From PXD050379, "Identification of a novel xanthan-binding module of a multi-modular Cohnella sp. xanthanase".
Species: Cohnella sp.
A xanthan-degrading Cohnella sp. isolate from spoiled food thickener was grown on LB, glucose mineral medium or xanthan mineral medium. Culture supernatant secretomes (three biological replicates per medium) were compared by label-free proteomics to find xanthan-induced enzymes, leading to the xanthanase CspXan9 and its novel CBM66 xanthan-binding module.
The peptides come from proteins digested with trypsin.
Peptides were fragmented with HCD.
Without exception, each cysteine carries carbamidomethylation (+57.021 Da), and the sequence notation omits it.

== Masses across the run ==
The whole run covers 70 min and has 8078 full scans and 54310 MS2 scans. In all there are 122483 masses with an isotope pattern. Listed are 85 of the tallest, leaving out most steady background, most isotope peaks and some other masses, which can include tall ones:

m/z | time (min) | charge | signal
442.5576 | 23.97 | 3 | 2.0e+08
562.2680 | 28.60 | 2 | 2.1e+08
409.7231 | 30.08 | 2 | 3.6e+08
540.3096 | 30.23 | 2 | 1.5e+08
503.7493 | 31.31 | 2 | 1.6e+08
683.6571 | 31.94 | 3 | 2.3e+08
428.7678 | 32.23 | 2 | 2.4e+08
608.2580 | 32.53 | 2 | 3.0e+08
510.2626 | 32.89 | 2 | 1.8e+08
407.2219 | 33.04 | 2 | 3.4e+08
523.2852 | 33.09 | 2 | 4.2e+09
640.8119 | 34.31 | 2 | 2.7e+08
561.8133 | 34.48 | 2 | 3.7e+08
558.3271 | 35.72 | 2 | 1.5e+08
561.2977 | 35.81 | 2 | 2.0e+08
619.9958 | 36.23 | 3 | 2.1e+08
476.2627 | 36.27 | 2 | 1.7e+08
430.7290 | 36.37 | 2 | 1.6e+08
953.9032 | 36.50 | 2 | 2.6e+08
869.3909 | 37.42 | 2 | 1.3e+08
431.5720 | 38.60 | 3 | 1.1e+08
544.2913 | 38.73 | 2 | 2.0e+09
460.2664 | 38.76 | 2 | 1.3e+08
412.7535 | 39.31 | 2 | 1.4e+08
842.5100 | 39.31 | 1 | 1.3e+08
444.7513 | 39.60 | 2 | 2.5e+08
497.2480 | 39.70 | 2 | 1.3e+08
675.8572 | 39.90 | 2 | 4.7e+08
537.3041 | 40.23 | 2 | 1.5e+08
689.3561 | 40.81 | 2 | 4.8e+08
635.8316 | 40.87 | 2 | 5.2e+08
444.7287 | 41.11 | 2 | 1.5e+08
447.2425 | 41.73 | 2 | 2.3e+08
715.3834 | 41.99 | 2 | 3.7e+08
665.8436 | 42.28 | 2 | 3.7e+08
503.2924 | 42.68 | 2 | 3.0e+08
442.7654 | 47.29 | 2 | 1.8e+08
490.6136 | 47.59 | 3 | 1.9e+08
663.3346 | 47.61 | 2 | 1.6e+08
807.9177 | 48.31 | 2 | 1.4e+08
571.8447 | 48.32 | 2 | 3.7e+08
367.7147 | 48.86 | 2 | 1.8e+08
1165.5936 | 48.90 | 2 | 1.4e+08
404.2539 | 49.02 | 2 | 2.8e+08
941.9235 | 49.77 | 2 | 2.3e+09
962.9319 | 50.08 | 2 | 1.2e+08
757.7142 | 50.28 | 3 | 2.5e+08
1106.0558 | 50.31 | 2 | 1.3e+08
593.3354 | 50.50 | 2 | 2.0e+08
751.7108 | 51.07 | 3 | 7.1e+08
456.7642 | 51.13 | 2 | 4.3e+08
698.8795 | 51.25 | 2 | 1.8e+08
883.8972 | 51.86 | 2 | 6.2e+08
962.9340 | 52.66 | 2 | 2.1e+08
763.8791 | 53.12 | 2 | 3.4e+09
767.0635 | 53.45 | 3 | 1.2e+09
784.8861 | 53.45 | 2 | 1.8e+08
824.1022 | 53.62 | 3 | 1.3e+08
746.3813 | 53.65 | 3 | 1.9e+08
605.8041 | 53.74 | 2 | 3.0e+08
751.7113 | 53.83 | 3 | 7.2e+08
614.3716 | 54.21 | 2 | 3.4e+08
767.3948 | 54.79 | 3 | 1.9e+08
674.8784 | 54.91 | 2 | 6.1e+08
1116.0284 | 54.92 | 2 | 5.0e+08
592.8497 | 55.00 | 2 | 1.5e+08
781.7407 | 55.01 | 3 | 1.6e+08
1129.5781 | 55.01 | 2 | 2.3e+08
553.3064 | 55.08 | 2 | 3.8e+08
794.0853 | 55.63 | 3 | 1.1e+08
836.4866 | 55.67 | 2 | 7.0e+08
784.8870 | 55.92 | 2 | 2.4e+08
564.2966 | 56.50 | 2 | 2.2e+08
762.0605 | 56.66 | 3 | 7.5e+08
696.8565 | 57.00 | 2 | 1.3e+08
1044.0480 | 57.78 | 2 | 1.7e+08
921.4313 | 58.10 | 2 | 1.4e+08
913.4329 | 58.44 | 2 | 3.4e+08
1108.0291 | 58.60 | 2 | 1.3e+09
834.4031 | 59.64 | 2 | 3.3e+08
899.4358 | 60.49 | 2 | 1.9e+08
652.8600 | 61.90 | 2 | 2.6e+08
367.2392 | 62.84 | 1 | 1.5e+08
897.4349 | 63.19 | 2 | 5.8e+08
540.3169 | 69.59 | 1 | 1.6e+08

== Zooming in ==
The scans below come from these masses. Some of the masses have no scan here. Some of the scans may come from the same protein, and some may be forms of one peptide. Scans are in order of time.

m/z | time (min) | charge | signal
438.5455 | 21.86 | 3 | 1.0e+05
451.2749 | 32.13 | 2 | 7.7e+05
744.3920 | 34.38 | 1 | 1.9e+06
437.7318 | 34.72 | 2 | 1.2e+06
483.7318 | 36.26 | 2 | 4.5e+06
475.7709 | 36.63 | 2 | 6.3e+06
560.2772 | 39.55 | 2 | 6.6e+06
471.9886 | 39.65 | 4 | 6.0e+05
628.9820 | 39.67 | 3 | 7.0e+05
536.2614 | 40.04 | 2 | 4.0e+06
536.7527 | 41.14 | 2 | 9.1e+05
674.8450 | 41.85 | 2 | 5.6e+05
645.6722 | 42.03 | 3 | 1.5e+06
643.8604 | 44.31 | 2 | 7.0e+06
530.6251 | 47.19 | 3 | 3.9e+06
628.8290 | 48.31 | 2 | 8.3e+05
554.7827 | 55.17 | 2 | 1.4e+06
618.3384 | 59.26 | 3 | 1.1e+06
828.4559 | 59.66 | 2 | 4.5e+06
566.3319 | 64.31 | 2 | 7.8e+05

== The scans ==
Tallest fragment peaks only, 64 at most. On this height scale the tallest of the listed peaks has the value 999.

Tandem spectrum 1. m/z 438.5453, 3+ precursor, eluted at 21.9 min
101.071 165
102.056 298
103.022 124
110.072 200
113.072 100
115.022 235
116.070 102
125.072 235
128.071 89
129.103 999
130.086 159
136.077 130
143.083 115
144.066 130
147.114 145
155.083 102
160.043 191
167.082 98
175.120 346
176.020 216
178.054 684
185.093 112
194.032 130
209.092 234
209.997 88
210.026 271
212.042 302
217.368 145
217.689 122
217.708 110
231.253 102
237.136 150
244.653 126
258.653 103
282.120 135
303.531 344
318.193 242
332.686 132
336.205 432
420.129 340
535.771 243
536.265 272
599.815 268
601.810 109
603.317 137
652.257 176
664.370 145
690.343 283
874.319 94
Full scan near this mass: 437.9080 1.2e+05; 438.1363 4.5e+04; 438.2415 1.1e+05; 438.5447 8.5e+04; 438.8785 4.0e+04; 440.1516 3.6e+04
Hits: unassigned

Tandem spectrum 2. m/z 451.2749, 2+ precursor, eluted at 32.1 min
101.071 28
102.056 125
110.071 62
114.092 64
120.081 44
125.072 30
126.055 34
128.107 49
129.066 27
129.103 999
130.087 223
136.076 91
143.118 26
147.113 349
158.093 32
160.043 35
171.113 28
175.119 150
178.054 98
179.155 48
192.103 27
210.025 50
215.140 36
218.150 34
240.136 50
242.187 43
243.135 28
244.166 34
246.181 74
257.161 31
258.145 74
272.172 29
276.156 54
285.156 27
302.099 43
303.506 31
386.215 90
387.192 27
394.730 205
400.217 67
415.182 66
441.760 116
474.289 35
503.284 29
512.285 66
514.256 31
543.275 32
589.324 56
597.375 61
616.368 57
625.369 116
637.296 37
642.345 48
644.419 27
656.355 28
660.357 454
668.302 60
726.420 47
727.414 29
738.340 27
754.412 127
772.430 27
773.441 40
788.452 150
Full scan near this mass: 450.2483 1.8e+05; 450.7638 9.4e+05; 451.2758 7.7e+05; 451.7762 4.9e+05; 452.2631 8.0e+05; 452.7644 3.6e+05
Hits:
* IKADDIVK: near certain, 99%
Assignments: 147.113: y1, 246.181: y2, 474.289: y4, 589.324: y5, 660.357: y6, 788.452: y7, 394.730: y7(2+), 242.187: b2, 543.275: b5, 656.355: b6, 129.103: y1-H2O, 130.087: y1-NH3, 642.345: y6-H2O, 386.215: y7-NH3(2+), 302.099: int(ADD), 415.182: int(ADDI)

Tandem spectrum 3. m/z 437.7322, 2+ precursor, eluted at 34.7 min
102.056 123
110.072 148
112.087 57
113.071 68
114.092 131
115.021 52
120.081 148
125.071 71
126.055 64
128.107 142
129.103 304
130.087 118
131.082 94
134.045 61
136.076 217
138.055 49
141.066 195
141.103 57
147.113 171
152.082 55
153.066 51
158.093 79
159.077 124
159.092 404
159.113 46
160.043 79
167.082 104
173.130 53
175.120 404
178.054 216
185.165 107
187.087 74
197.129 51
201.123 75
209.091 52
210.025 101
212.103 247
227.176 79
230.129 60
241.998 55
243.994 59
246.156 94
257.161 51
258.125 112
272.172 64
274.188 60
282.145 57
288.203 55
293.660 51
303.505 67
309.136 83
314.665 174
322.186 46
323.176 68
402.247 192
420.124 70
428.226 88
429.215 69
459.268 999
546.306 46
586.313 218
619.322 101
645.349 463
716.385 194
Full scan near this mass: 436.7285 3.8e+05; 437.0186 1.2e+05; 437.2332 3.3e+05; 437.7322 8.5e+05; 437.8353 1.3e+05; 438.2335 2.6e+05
Hits:
* GTAWGGAVR: near certain, 99%
Assignments: 175.120: y1, 274.188: y2, 402.247: y4, 459.268: y5, 645.349: y6, 323.176: y6(2+), 716.385: y7, 159.077: b2, 158.093: y1-NH3, 257.161: y2-NH3, 314.665: y6-NH3(2+), 141.066: b2-H2O, 212.103: b3-H2O, 131.082: a2, 429.215: precursor-NH3(2+), 230.129: int(AW-CO), 258.125: int(AW), 112.087: immonium R-NH3, 159.092: immonium W

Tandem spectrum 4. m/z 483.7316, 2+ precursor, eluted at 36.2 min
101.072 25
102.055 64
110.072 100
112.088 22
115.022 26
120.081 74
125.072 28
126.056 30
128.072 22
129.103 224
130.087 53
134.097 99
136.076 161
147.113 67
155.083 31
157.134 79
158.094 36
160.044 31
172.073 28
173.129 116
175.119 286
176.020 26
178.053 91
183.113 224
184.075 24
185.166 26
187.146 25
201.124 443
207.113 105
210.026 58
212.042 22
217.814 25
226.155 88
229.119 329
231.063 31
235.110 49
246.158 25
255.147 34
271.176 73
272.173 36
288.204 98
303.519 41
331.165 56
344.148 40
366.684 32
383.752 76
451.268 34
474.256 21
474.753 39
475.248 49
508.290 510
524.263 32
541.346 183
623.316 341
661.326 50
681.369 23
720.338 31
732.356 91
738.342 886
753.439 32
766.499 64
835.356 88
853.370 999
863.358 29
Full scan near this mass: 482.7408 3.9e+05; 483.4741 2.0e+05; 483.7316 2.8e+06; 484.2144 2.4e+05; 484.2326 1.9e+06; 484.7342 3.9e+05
Hits:
* LDDDGYIR: near certain, 99%
Assignments: 175.119: y1, 288.204: y2, 451.268: y3, 508.290: y4, 623.316: y5, 738.342: y6, 853.370: y7, 229.119: b2, 344.148: b3, 158.094: y1-NH3, 271.176: y2-NH3, 720.338: y6-H2O, 835.356: y7-H2O, 201.124: a2, 231.063: int(DD), 112.088: immonium R-NH3, 136.076: immonium Y

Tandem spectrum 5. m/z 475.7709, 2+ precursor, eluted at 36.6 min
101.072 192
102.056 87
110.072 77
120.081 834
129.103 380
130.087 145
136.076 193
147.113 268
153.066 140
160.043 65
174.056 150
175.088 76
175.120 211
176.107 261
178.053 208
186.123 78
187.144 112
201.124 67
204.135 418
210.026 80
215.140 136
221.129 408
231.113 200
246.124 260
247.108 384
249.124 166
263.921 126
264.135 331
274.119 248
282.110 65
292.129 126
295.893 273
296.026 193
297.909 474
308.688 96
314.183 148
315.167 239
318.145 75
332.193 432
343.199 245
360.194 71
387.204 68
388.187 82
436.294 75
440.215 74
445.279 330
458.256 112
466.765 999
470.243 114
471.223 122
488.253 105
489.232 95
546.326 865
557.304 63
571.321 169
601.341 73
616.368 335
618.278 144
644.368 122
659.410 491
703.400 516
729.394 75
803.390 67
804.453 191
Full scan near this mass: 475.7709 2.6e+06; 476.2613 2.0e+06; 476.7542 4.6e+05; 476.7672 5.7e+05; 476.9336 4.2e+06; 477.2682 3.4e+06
Hits:
* QYITIQGK: near certain, 99%
Assignments: 147.113: y1, 204.135: y2, 332.193: y3, 445.279: y4, 546.326: y5, 659.410: y6, 292.129: b2, 129.103: y1-H2O, 130.087: y1-NH3, 186.123: y2-H2O, 314.183: y3-H2O, 315.167: y3-NH3, 274.119: b2-H2O, 387.204: b3-H2O, 388.187: b3-NH3, 488.253: b4-H2O, 489.232: b4-NH3, 601.341: b5-H2O, 729.394: b6-H2O, 101.072: a1, 264.135: a2, 466.765: precursor-H2O(2+), 187.144: int(IT-CO), 215.140: int(IT), 343.199: int(TIQ), 136.076: immonium Y

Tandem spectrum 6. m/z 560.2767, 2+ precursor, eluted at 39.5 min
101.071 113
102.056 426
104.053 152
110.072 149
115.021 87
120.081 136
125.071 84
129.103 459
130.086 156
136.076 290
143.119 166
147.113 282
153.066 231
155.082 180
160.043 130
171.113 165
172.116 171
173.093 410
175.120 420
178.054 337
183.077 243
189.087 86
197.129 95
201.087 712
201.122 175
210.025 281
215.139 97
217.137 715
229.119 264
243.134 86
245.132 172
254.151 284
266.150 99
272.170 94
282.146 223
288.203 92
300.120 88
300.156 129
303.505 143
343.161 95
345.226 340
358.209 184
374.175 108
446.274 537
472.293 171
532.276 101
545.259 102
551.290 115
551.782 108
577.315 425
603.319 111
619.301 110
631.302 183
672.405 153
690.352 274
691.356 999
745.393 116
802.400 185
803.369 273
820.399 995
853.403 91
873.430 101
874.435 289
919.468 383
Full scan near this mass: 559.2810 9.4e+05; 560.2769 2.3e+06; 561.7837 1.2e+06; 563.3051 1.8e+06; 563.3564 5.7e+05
Hits:
* EAVENMTGLR: near certain, 99%
Assignments: 175.120: y1, 288.203: y2, 345.226: y3, 446.274: y4, 577.315: y5, 691.356: y6, 820.399: y7, 919.468: y8, 201.087: b2, 300.156: b3, 803.369: y7-NH3, 183.077: b2-H2O, 282.146: b3-H2O, 102.056: a1, 173.093: a2, 143.119: int(AV-CO), 171.113: int(AV), 201.122: int(VE-CO), 229.119: int(VE), 343.161: int(VEN), 104.053: immonium M
Probable second peptide in the scan: MIELDGTPNK (2+, m/z 559.28): 147.113: y1, 245.132: b2, 358.209: y3, 374.175: b3, 631.302: y6, 873.430: y8

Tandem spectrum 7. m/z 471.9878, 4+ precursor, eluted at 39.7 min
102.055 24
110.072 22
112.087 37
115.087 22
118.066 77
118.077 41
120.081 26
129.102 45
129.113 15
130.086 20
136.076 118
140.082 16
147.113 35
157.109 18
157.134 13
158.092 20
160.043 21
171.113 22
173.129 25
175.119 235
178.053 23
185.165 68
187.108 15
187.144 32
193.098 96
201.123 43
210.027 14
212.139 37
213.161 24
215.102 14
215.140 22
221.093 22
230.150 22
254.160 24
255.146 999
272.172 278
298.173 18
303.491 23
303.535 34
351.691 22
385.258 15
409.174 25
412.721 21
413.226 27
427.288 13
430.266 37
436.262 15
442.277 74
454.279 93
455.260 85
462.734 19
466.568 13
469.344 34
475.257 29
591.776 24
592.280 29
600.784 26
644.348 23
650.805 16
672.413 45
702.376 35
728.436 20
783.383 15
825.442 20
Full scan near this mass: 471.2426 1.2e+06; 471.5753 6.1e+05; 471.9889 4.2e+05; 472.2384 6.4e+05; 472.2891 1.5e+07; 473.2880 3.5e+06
Hits:
* GYVDYPHTHLPSNSLGK: very likely, 90%
Assignments: 147.113: y1, 702.376: y7, 351.691: y7(2+), 644.348: y12(2+), 783.383: y14(2+), 221.093: b2, 592.280: b10(2+), 129.102: y1-H2O, 130.086: y1-NH3, 187.108: y2-NH3, 193.098: a2, 110.072: immonium H, 136.076: immonium Y

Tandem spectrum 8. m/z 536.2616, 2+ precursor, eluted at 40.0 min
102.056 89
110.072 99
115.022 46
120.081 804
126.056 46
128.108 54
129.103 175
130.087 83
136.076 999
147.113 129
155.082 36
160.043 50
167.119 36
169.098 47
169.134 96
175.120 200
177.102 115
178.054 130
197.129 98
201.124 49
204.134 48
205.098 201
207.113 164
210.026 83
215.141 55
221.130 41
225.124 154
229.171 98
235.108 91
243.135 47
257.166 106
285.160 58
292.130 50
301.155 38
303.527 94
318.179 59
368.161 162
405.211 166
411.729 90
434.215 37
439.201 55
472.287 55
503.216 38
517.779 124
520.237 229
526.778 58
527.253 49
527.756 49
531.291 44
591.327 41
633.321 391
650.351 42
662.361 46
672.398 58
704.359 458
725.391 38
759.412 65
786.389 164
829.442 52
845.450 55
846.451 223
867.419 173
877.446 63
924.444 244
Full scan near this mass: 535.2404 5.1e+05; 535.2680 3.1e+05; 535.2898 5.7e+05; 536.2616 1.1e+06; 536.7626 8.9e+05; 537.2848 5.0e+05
Hits:
* FGYALDSNGK: near certain, 99%
Assignments: 147.113: y1, 204.134: y2, 318.179: y3, 405.211: y4, 520.237: y5, 633.321: y6, 704.359: y7, 867.419: y8, 434.215: y8(2+), 924.444: y9, 205.098: b2, 368.161: b3, 439.201: b4, 129.103: y1-H2O, 130.087: y1-NH3, 301.155: y3-NH3, 503.216: y5-NH3, 177.102: a2, 527.253: precursor-H2O(2+), 207.113: int(YA-CO), 235.108: int(YA), 292.130: int(GYA), 120.081: immonium F, 136.076: immonium Y, 527.756: precursor-H2O(2+)+i

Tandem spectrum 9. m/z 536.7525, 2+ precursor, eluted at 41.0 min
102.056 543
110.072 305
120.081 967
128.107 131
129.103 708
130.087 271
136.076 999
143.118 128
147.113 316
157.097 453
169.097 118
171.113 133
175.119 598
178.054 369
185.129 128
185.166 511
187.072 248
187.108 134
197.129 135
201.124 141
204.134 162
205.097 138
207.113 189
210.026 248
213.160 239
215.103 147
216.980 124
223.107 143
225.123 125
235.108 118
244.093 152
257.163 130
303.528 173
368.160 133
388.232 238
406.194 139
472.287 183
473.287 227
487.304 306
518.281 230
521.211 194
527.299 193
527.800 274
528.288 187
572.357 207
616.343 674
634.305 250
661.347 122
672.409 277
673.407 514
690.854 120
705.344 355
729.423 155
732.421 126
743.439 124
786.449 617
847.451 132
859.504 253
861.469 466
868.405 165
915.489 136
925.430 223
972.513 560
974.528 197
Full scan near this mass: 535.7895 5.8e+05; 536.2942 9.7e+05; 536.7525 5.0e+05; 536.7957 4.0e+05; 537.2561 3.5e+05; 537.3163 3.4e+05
Against scan 8, this peptide measures about 0.98 Da heavier. Shared peaks include that scan's b2, b3, y1 and y2. Moved by the same mass: scan 8's y4 to 406.194, y6 to 634.305, y7 to 705.344, y8 to 868.405, y9 to 925.430.
Hits:
* FGYALDSN(deam)GK: very likely, 95%
Assignments: 147.113: y1, 204.134: y2, 406.194: y4, 634.305: y6, 705.344: y7, 868.405: y8, 925.430: y9, 205.097: b2, 368.160: b3, 129.103: y1-H2O, 130.087: y1-NH3, 187.108: y2-NH3, 120.081: immonium F, 136.076: immonium Y

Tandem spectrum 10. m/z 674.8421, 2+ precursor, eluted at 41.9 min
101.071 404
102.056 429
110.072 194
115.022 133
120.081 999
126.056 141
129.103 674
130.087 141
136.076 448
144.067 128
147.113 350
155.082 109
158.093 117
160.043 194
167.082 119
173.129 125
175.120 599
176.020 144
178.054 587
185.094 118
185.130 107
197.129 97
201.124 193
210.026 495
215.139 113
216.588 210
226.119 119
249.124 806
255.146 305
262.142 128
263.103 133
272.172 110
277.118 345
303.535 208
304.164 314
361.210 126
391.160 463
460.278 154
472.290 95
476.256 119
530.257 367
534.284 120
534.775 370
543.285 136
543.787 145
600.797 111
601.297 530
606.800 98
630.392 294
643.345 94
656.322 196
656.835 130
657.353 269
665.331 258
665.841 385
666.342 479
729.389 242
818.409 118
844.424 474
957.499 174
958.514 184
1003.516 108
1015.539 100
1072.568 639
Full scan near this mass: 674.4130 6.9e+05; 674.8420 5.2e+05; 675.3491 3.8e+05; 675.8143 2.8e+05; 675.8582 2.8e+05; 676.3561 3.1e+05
Hits:
* FEGGGEVNVVVDK: near certain, 99%
Assignments: 147.113: y1, 262.142: y2, 361.210: y3, 460.278: y4, 958.514: y9, 1015.539: y10, 1072.568: y11, 601.297: y12(2+), 277.118: b2, 391.160: b4, 129.103: y1-H2O, 130.087: y1-NH3, 249.124: a2, 665.841: precursor-H2O(2+), 102.056: immonium E, 120.081: immonium F, 666.342: precursor-H2O(2+)+i

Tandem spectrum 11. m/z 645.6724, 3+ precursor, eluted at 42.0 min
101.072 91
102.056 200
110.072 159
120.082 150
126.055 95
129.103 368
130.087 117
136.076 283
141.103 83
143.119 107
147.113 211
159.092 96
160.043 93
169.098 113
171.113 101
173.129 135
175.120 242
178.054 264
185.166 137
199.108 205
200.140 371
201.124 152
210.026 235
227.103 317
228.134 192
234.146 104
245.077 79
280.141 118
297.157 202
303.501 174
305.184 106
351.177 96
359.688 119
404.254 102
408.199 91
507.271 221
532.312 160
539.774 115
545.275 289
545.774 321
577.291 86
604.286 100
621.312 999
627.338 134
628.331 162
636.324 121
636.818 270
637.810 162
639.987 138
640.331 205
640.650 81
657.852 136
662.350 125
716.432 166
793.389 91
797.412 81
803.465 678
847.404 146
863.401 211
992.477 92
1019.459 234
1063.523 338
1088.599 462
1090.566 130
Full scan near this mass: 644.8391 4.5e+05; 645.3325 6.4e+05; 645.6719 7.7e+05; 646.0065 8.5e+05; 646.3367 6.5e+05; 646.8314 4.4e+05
Hits:
* AAHAGVNPEDGISAIQVASK: near certain, 99%
Assignments: 147.113: y1, 234.146: y2, 305.184: y3, 404.254: y4, 532.312: y5, 716.432: y7, 803.465: y8, 1088.599: y11, 657.852: y13(2+), 280.141: b3, 351.177: b4, 408.199: b5, 507.271: b6, 621.312: b7, 359.688: b8(2+), 847.404: b9, 1019.459: b11, 129.103: y1-H2O, 130.087: y1-NH3, 604.286: b7-NH3, 228.134: int(AGV), 101.072: immonium Q, 102.056: immonium E, 110.072: immonium H

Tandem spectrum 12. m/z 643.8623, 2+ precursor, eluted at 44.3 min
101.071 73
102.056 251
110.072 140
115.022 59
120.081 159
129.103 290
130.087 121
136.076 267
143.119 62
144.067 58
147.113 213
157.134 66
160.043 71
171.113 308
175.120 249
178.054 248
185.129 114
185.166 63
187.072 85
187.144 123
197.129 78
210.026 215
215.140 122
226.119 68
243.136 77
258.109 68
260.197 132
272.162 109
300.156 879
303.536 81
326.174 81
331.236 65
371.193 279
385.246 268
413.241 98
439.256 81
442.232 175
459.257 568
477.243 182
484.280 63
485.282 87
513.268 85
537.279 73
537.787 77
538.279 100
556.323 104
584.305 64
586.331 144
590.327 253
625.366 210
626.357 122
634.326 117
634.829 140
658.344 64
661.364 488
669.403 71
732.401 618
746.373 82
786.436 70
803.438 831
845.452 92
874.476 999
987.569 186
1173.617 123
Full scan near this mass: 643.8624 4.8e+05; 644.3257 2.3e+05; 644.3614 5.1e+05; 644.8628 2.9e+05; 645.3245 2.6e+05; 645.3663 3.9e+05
Hits:
* IGEIAAAAITNSR: near certain, 99%
Assignments: 175.120: y1, 477.243: y4, 590.327: y5, 661.364: y6, 732.401: y7, 803.438: y8, 874.476: y9, 987.569: y10, 1173.617: y12, 171.113: b2, 300.156: b3, 413.241: b4, 484.280: b5, 626.357: b7, 485.282: y10-H2O(2+), 143.119: a2, 272.162: a3, 385.246: a4, 157.134: int(IA-CO), 185.129: int(IA), 187.072: int(GE), 187.144: int(IT-CO), 197.129: int(IT-H2O), 215.140: int(IT), 243.136: int(EI), 371.193: int(GEIA), 102.056: immonium E

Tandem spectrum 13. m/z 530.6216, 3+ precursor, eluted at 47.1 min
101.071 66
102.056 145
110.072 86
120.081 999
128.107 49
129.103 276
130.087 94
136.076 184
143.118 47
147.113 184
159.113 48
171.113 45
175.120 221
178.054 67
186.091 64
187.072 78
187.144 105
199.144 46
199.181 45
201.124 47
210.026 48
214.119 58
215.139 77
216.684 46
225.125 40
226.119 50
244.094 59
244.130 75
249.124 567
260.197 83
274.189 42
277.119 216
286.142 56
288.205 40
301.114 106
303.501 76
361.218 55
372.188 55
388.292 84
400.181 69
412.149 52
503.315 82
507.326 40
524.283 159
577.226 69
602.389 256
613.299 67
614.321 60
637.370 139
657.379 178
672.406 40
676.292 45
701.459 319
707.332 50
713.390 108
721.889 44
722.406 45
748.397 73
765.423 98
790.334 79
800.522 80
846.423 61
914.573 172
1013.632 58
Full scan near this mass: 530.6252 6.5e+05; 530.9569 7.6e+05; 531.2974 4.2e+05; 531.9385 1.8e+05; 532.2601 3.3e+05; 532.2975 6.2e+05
Against scan 10, this peptide measures about 241.17 Da heavier. Recurring here: scan 10's b2 and y1. Shifted by that mass, divided by the ion's charge: scan 10's y2 to 503.315 (y4 here), y3 to 602.389 (y5 here), y4 to 701.459 (y6 here), y12(2+) to 721.889 (y14(2+) here).
Hits:
* FEGGGEVNVVVDKIK: very likely, 90%
Assignments: 147.113: y1, 260.197: y2, 388.292: y3, 503.315: y4, 602.389: y5, 701.459: y6, 800.522: y7, 914.573: y8, 1013.632: y9, 507.326: y9(2+), 657.379: y13(2+), 721.889: y14(2+), 277.119: b2, 577.226: b6, 676.292: b7, 790.334: b8, 129.103: y1-H2O, 130.087: y1-NH3, 713.390: y14-NH3(2+), 249.124: a2, 187.072: int(EG), 199.144: int(VV), 214.119: int(VN), 244.094: int(EGG), 244.130: int(DK), 286.142: int(GEV), 301.114: int(EGGG), 400.181: int(GEVN), 102.056: immonium E, 120.081: immonium F

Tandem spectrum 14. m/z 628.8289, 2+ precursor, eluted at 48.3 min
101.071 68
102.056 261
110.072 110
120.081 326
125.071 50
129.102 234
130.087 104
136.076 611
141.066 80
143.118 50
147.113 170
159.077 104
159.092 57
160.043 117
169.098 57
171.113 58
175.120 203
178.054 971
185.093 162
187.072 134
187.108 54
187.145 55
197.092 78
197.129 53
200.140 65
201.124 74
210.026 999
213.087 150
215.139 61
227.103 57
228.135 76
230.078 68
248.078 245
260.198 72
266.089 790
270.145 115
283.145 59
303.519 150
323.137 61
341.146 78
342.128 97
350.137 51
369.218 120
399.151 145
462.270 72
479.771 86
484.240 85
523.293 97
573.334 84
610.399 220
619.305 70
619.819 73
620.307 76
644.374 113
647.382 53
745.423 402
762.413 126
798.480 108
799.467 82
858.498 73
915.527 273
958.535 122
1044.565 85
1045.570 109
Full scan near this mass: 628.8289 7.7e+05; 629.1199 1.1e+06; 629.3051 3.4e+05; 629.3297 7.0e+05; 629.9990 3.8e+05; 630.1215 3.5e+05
Hits:
* DPEGITAGDIIR: near certain, 99%
Assignments: 175.120: y1, 573.334: y5, 644.374: y6, 745.423: y7, 858.498: y8, 915.527: y9, 1044.565: y10, 213.087: b2, 342.128: b3, 399.151: b4, 185.093: a2, 619.819: precursor-H2O(2+), 620.307: precursor-NH3(2+), 102.056: immonium E, 1045.570: y10+i

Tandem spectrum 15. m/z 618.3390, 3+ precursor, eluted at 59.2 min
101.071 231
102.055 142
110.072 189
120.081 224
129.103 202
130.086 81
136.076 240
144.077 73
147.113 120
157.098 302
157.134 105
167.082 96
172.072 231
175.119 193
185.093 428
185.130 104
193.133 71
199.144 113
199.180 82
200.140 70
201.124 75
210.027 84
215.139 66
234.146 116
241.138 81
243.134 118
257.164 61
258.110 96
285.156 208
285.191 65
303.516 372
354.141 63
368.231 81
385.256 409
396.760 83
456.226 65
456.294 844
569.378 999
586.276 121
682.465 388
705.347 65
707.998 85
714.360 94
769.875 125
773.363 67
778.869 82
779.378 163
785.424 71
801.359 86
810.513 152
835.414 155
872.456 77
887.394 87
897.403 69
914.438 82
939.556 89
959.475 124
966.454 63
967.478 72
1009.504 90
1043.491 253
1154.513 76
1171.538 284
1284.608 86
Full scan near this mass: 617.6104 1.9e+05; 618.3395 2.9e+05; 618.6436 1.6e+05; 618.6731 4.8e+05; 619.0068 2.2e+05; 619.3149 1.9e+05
Hits:
* NGLSEHYLEQLIAPLR: near certain, 99%
Assignments: 175.119: y1, 385.256: y3, 193.133: y3(2+), 456.294: y4, 569.378: y5, 285.191: y5(2+), 682.465: y6, 810.513: y7, 939.556: y8, 172.072: b2, 285.156: b3, 801.359: b7, 914.438: b8, 1043.491: b9, 1171.538: b10, 586.276: b10(2+), 1284.608: b11, 368.231: y3-NH3, 897.403: b8-NH3, 1154.513: b10-NH3, 144.077: a2, 257.164: a3, 773.363: a7, 157.134: int(IA-CO), 185.130: int(IA), 201.124: int(LS), 215.139: int(LE-CO), 243.134: int(LE), 258.110: int(EQ), 354.141: int(SEH), 101.071: immonium Q, 102.055: immonium E, 110.072: immonium H, 136.076: immonium Y

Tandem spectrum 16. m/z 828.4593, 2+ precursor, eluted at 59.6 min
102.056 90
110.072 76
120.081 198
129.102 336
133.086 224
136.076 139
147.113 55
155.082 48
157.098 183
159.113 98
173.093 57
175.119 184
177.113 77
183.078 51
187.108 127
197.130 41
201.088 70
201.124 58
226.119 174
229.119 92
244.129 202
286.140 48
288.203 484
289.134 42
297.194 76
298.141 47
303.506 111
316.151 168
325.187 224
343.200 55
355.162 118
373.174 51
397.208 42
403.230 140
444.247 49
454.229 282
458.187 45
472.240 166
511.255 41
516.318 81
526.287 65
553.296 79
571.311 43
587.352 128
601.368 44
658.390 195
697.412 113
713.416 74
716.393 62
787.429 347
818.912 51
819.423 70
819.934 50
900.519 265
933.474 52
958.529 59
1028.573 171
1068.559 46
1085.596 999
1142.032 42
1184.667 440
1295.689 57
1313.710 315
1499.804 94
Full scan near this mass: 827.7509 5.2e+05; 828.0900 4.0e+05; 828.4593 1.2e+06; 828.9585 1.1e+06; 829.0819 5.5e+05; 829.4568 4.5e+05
Hits:
* GVSVEVGQLEAAIDLR: near certain, 99%
Assignments: 175.119: y1, 288.203: y2, 403.230: y3, 516.318: y4, 587.352: y5, 658.390: y6, 787.429: y7, 900.519: y8, 1028.573: y9, 1085.596: y10, 1184.667: y11, 1313.710: y12, 1499.804: y14, 157.098: b2, 244.129: b3, 343.200: b4, 472.240: b5, 571.311: b6, 1068.559: y10-NH3, 1295.689: y12-H2O, 226.119: b3-H2O, 325.187: b4-H2O, 454.229: b5-H2O, 553.296: b6-H2O, 129.102: a2, 444.247: a5, 819.934: precursor-NH3(2+), 159.113: int(VS-CO), 173.093: int(EA-CO), 183.078: int(EA-H2O), 187.108: int(VS), 201.088: int(EA), 201.124: int(VE-CO), 229.119: int(VE), 286.140: int(EVG), 298.141: int(SVE-H2O), 316.151: int(SVE), 102.056: immonium E

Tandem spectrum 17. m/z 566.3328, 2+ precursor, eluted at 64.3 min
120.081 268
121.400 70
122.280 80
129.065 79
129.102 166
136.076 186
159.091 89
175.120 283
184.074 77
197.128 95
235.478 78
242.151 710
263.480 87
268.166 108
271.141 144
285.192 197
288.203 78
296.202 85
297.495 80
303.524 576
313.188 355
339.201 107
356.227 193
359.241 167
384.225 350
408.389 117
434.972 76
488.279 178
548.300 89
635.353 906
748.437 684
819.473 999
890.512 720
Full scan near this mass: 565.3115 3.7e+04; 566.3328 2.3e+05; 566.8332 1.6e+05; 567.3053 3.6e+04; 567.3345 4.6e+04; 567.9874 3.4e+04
Hits:
* AGLAAIFEALR: near certain, 99%
Assignments: 175.120: y1, 288.203: y2, 359.241: y3, 488.279: y4, 635.353: y5, 748.437: y6, 819.473: y7, 890.512: y8, 129.065: b2, 242.151: b3, 313.188: b4, 384.225: b5, 285.192: a4, 356.227: a5, 120.081: immonium F

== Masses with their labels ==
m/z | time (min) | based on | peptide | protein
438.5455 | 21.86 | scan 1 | no label | -
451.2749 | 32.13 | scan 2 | IKADDIVK | M20/M25/M40 family metallo-hydrolase (A0ABT6TEX2)
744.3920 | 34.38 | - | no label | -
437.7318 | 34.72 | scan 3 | GTAWGGAVR | hslO
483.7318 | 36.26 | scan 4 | LDDDGYIR | M20/M25/M40 family metallo-hydrolase (A0ABT6TEX2)
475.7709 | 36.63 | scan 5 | QYITIQGK | M20/M25/M40 family metallo-hydrolase (A0ABT6TEX2)
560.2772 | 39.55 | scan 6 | EAVENMTGLR | Alkaline shock protein 23 (A0ABT6THZ8)
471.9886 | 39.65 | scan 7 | GYVDYPHTHLPSNSLGK | hslO
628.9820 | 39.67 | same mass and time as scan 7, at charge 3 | GYVDYPHTHLPSNSLGK | hslO
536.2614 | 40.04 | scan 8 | FGYALDSNGK | M20/M25/M40 family metallo-hydrolase (A0ABT6TEX2)
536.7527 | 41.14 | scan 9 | FGYALDSN(deam)GK | M20/M25/M40 family metallo-hydrolase (A0ABT6TEX2)
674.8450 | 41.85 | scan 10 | FEGGGEVNVVVDK | M20/M25/M40 family metallo-hydrolase (A0ABT6TEX2)
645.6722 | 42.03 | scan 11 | AAHAGVNPEDGISAIQVASK | M20/M25/M40 family metallo-hydrolase (A0ABT6TEX2)
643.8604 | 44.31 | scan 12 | IGEIAAAAITNSR | M20/M25/M40 family metallo-hydrolase (A0ABT6TEX2)
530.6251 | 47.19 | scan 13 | FEGGGEVNVVVDKIK | M20/M25/M40 family metallo-hydrolase (A0ABT6TEX2)
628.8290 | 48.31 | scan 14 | DPEGITAGDIIR | Rrf2 family transcriptional regulator (A0ABT6TKF9)
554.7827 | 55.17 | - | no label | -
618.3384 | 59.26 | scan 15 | NGLSEHYLEQLIAPLR | Rrf2 family transcriptional regulator (A0ABT6TKF9)
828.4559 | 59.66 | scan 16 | GVSVEVGQLEAAIDLR | Alkaline shock protein 23 (A0ABT6THZ8)
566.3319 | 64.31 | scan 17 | AGLAAIFEALR | M20/M25/M40 family metallo-hydrolase (A0ABT6TEX2)

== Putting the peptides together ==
- Scans 2, 4, 5, 8, 9, 10, 11, 12, 13 and 17: 9 peptides of M20/M25/M40 family metallo-hydrolase (KB449_10465, A0ABT6TEX2, Cohnella hashimotonis). These scans cover residues 93-100, 113-123, 162-212, 233-247 and 354-361 of its 376 residues.
- Scans 3 and 7: 2 peptides of 33 kDa chaperonin (hslO, A0ABT6TR77, Cohnella hashimotonis). These scans cover residues 8-16 and 88-104 of its 292 residues.
- Scans 6 and 16: 2 peptides of Alkaline shock protein 23 (KB449_15870, A0ABT6THZ8, Cohnella hashimotonis). These scans cover residues 54-69 and 91-100 of its 130 residues.
- Scans 14 and 15: 2 peptides of Rrf2 family transcriptional regulator (KB449_17355, A0ABT6TKF9, Cohnella hashimotonis). These scans cover residues 35-50 and 70-81 of its 139 residues.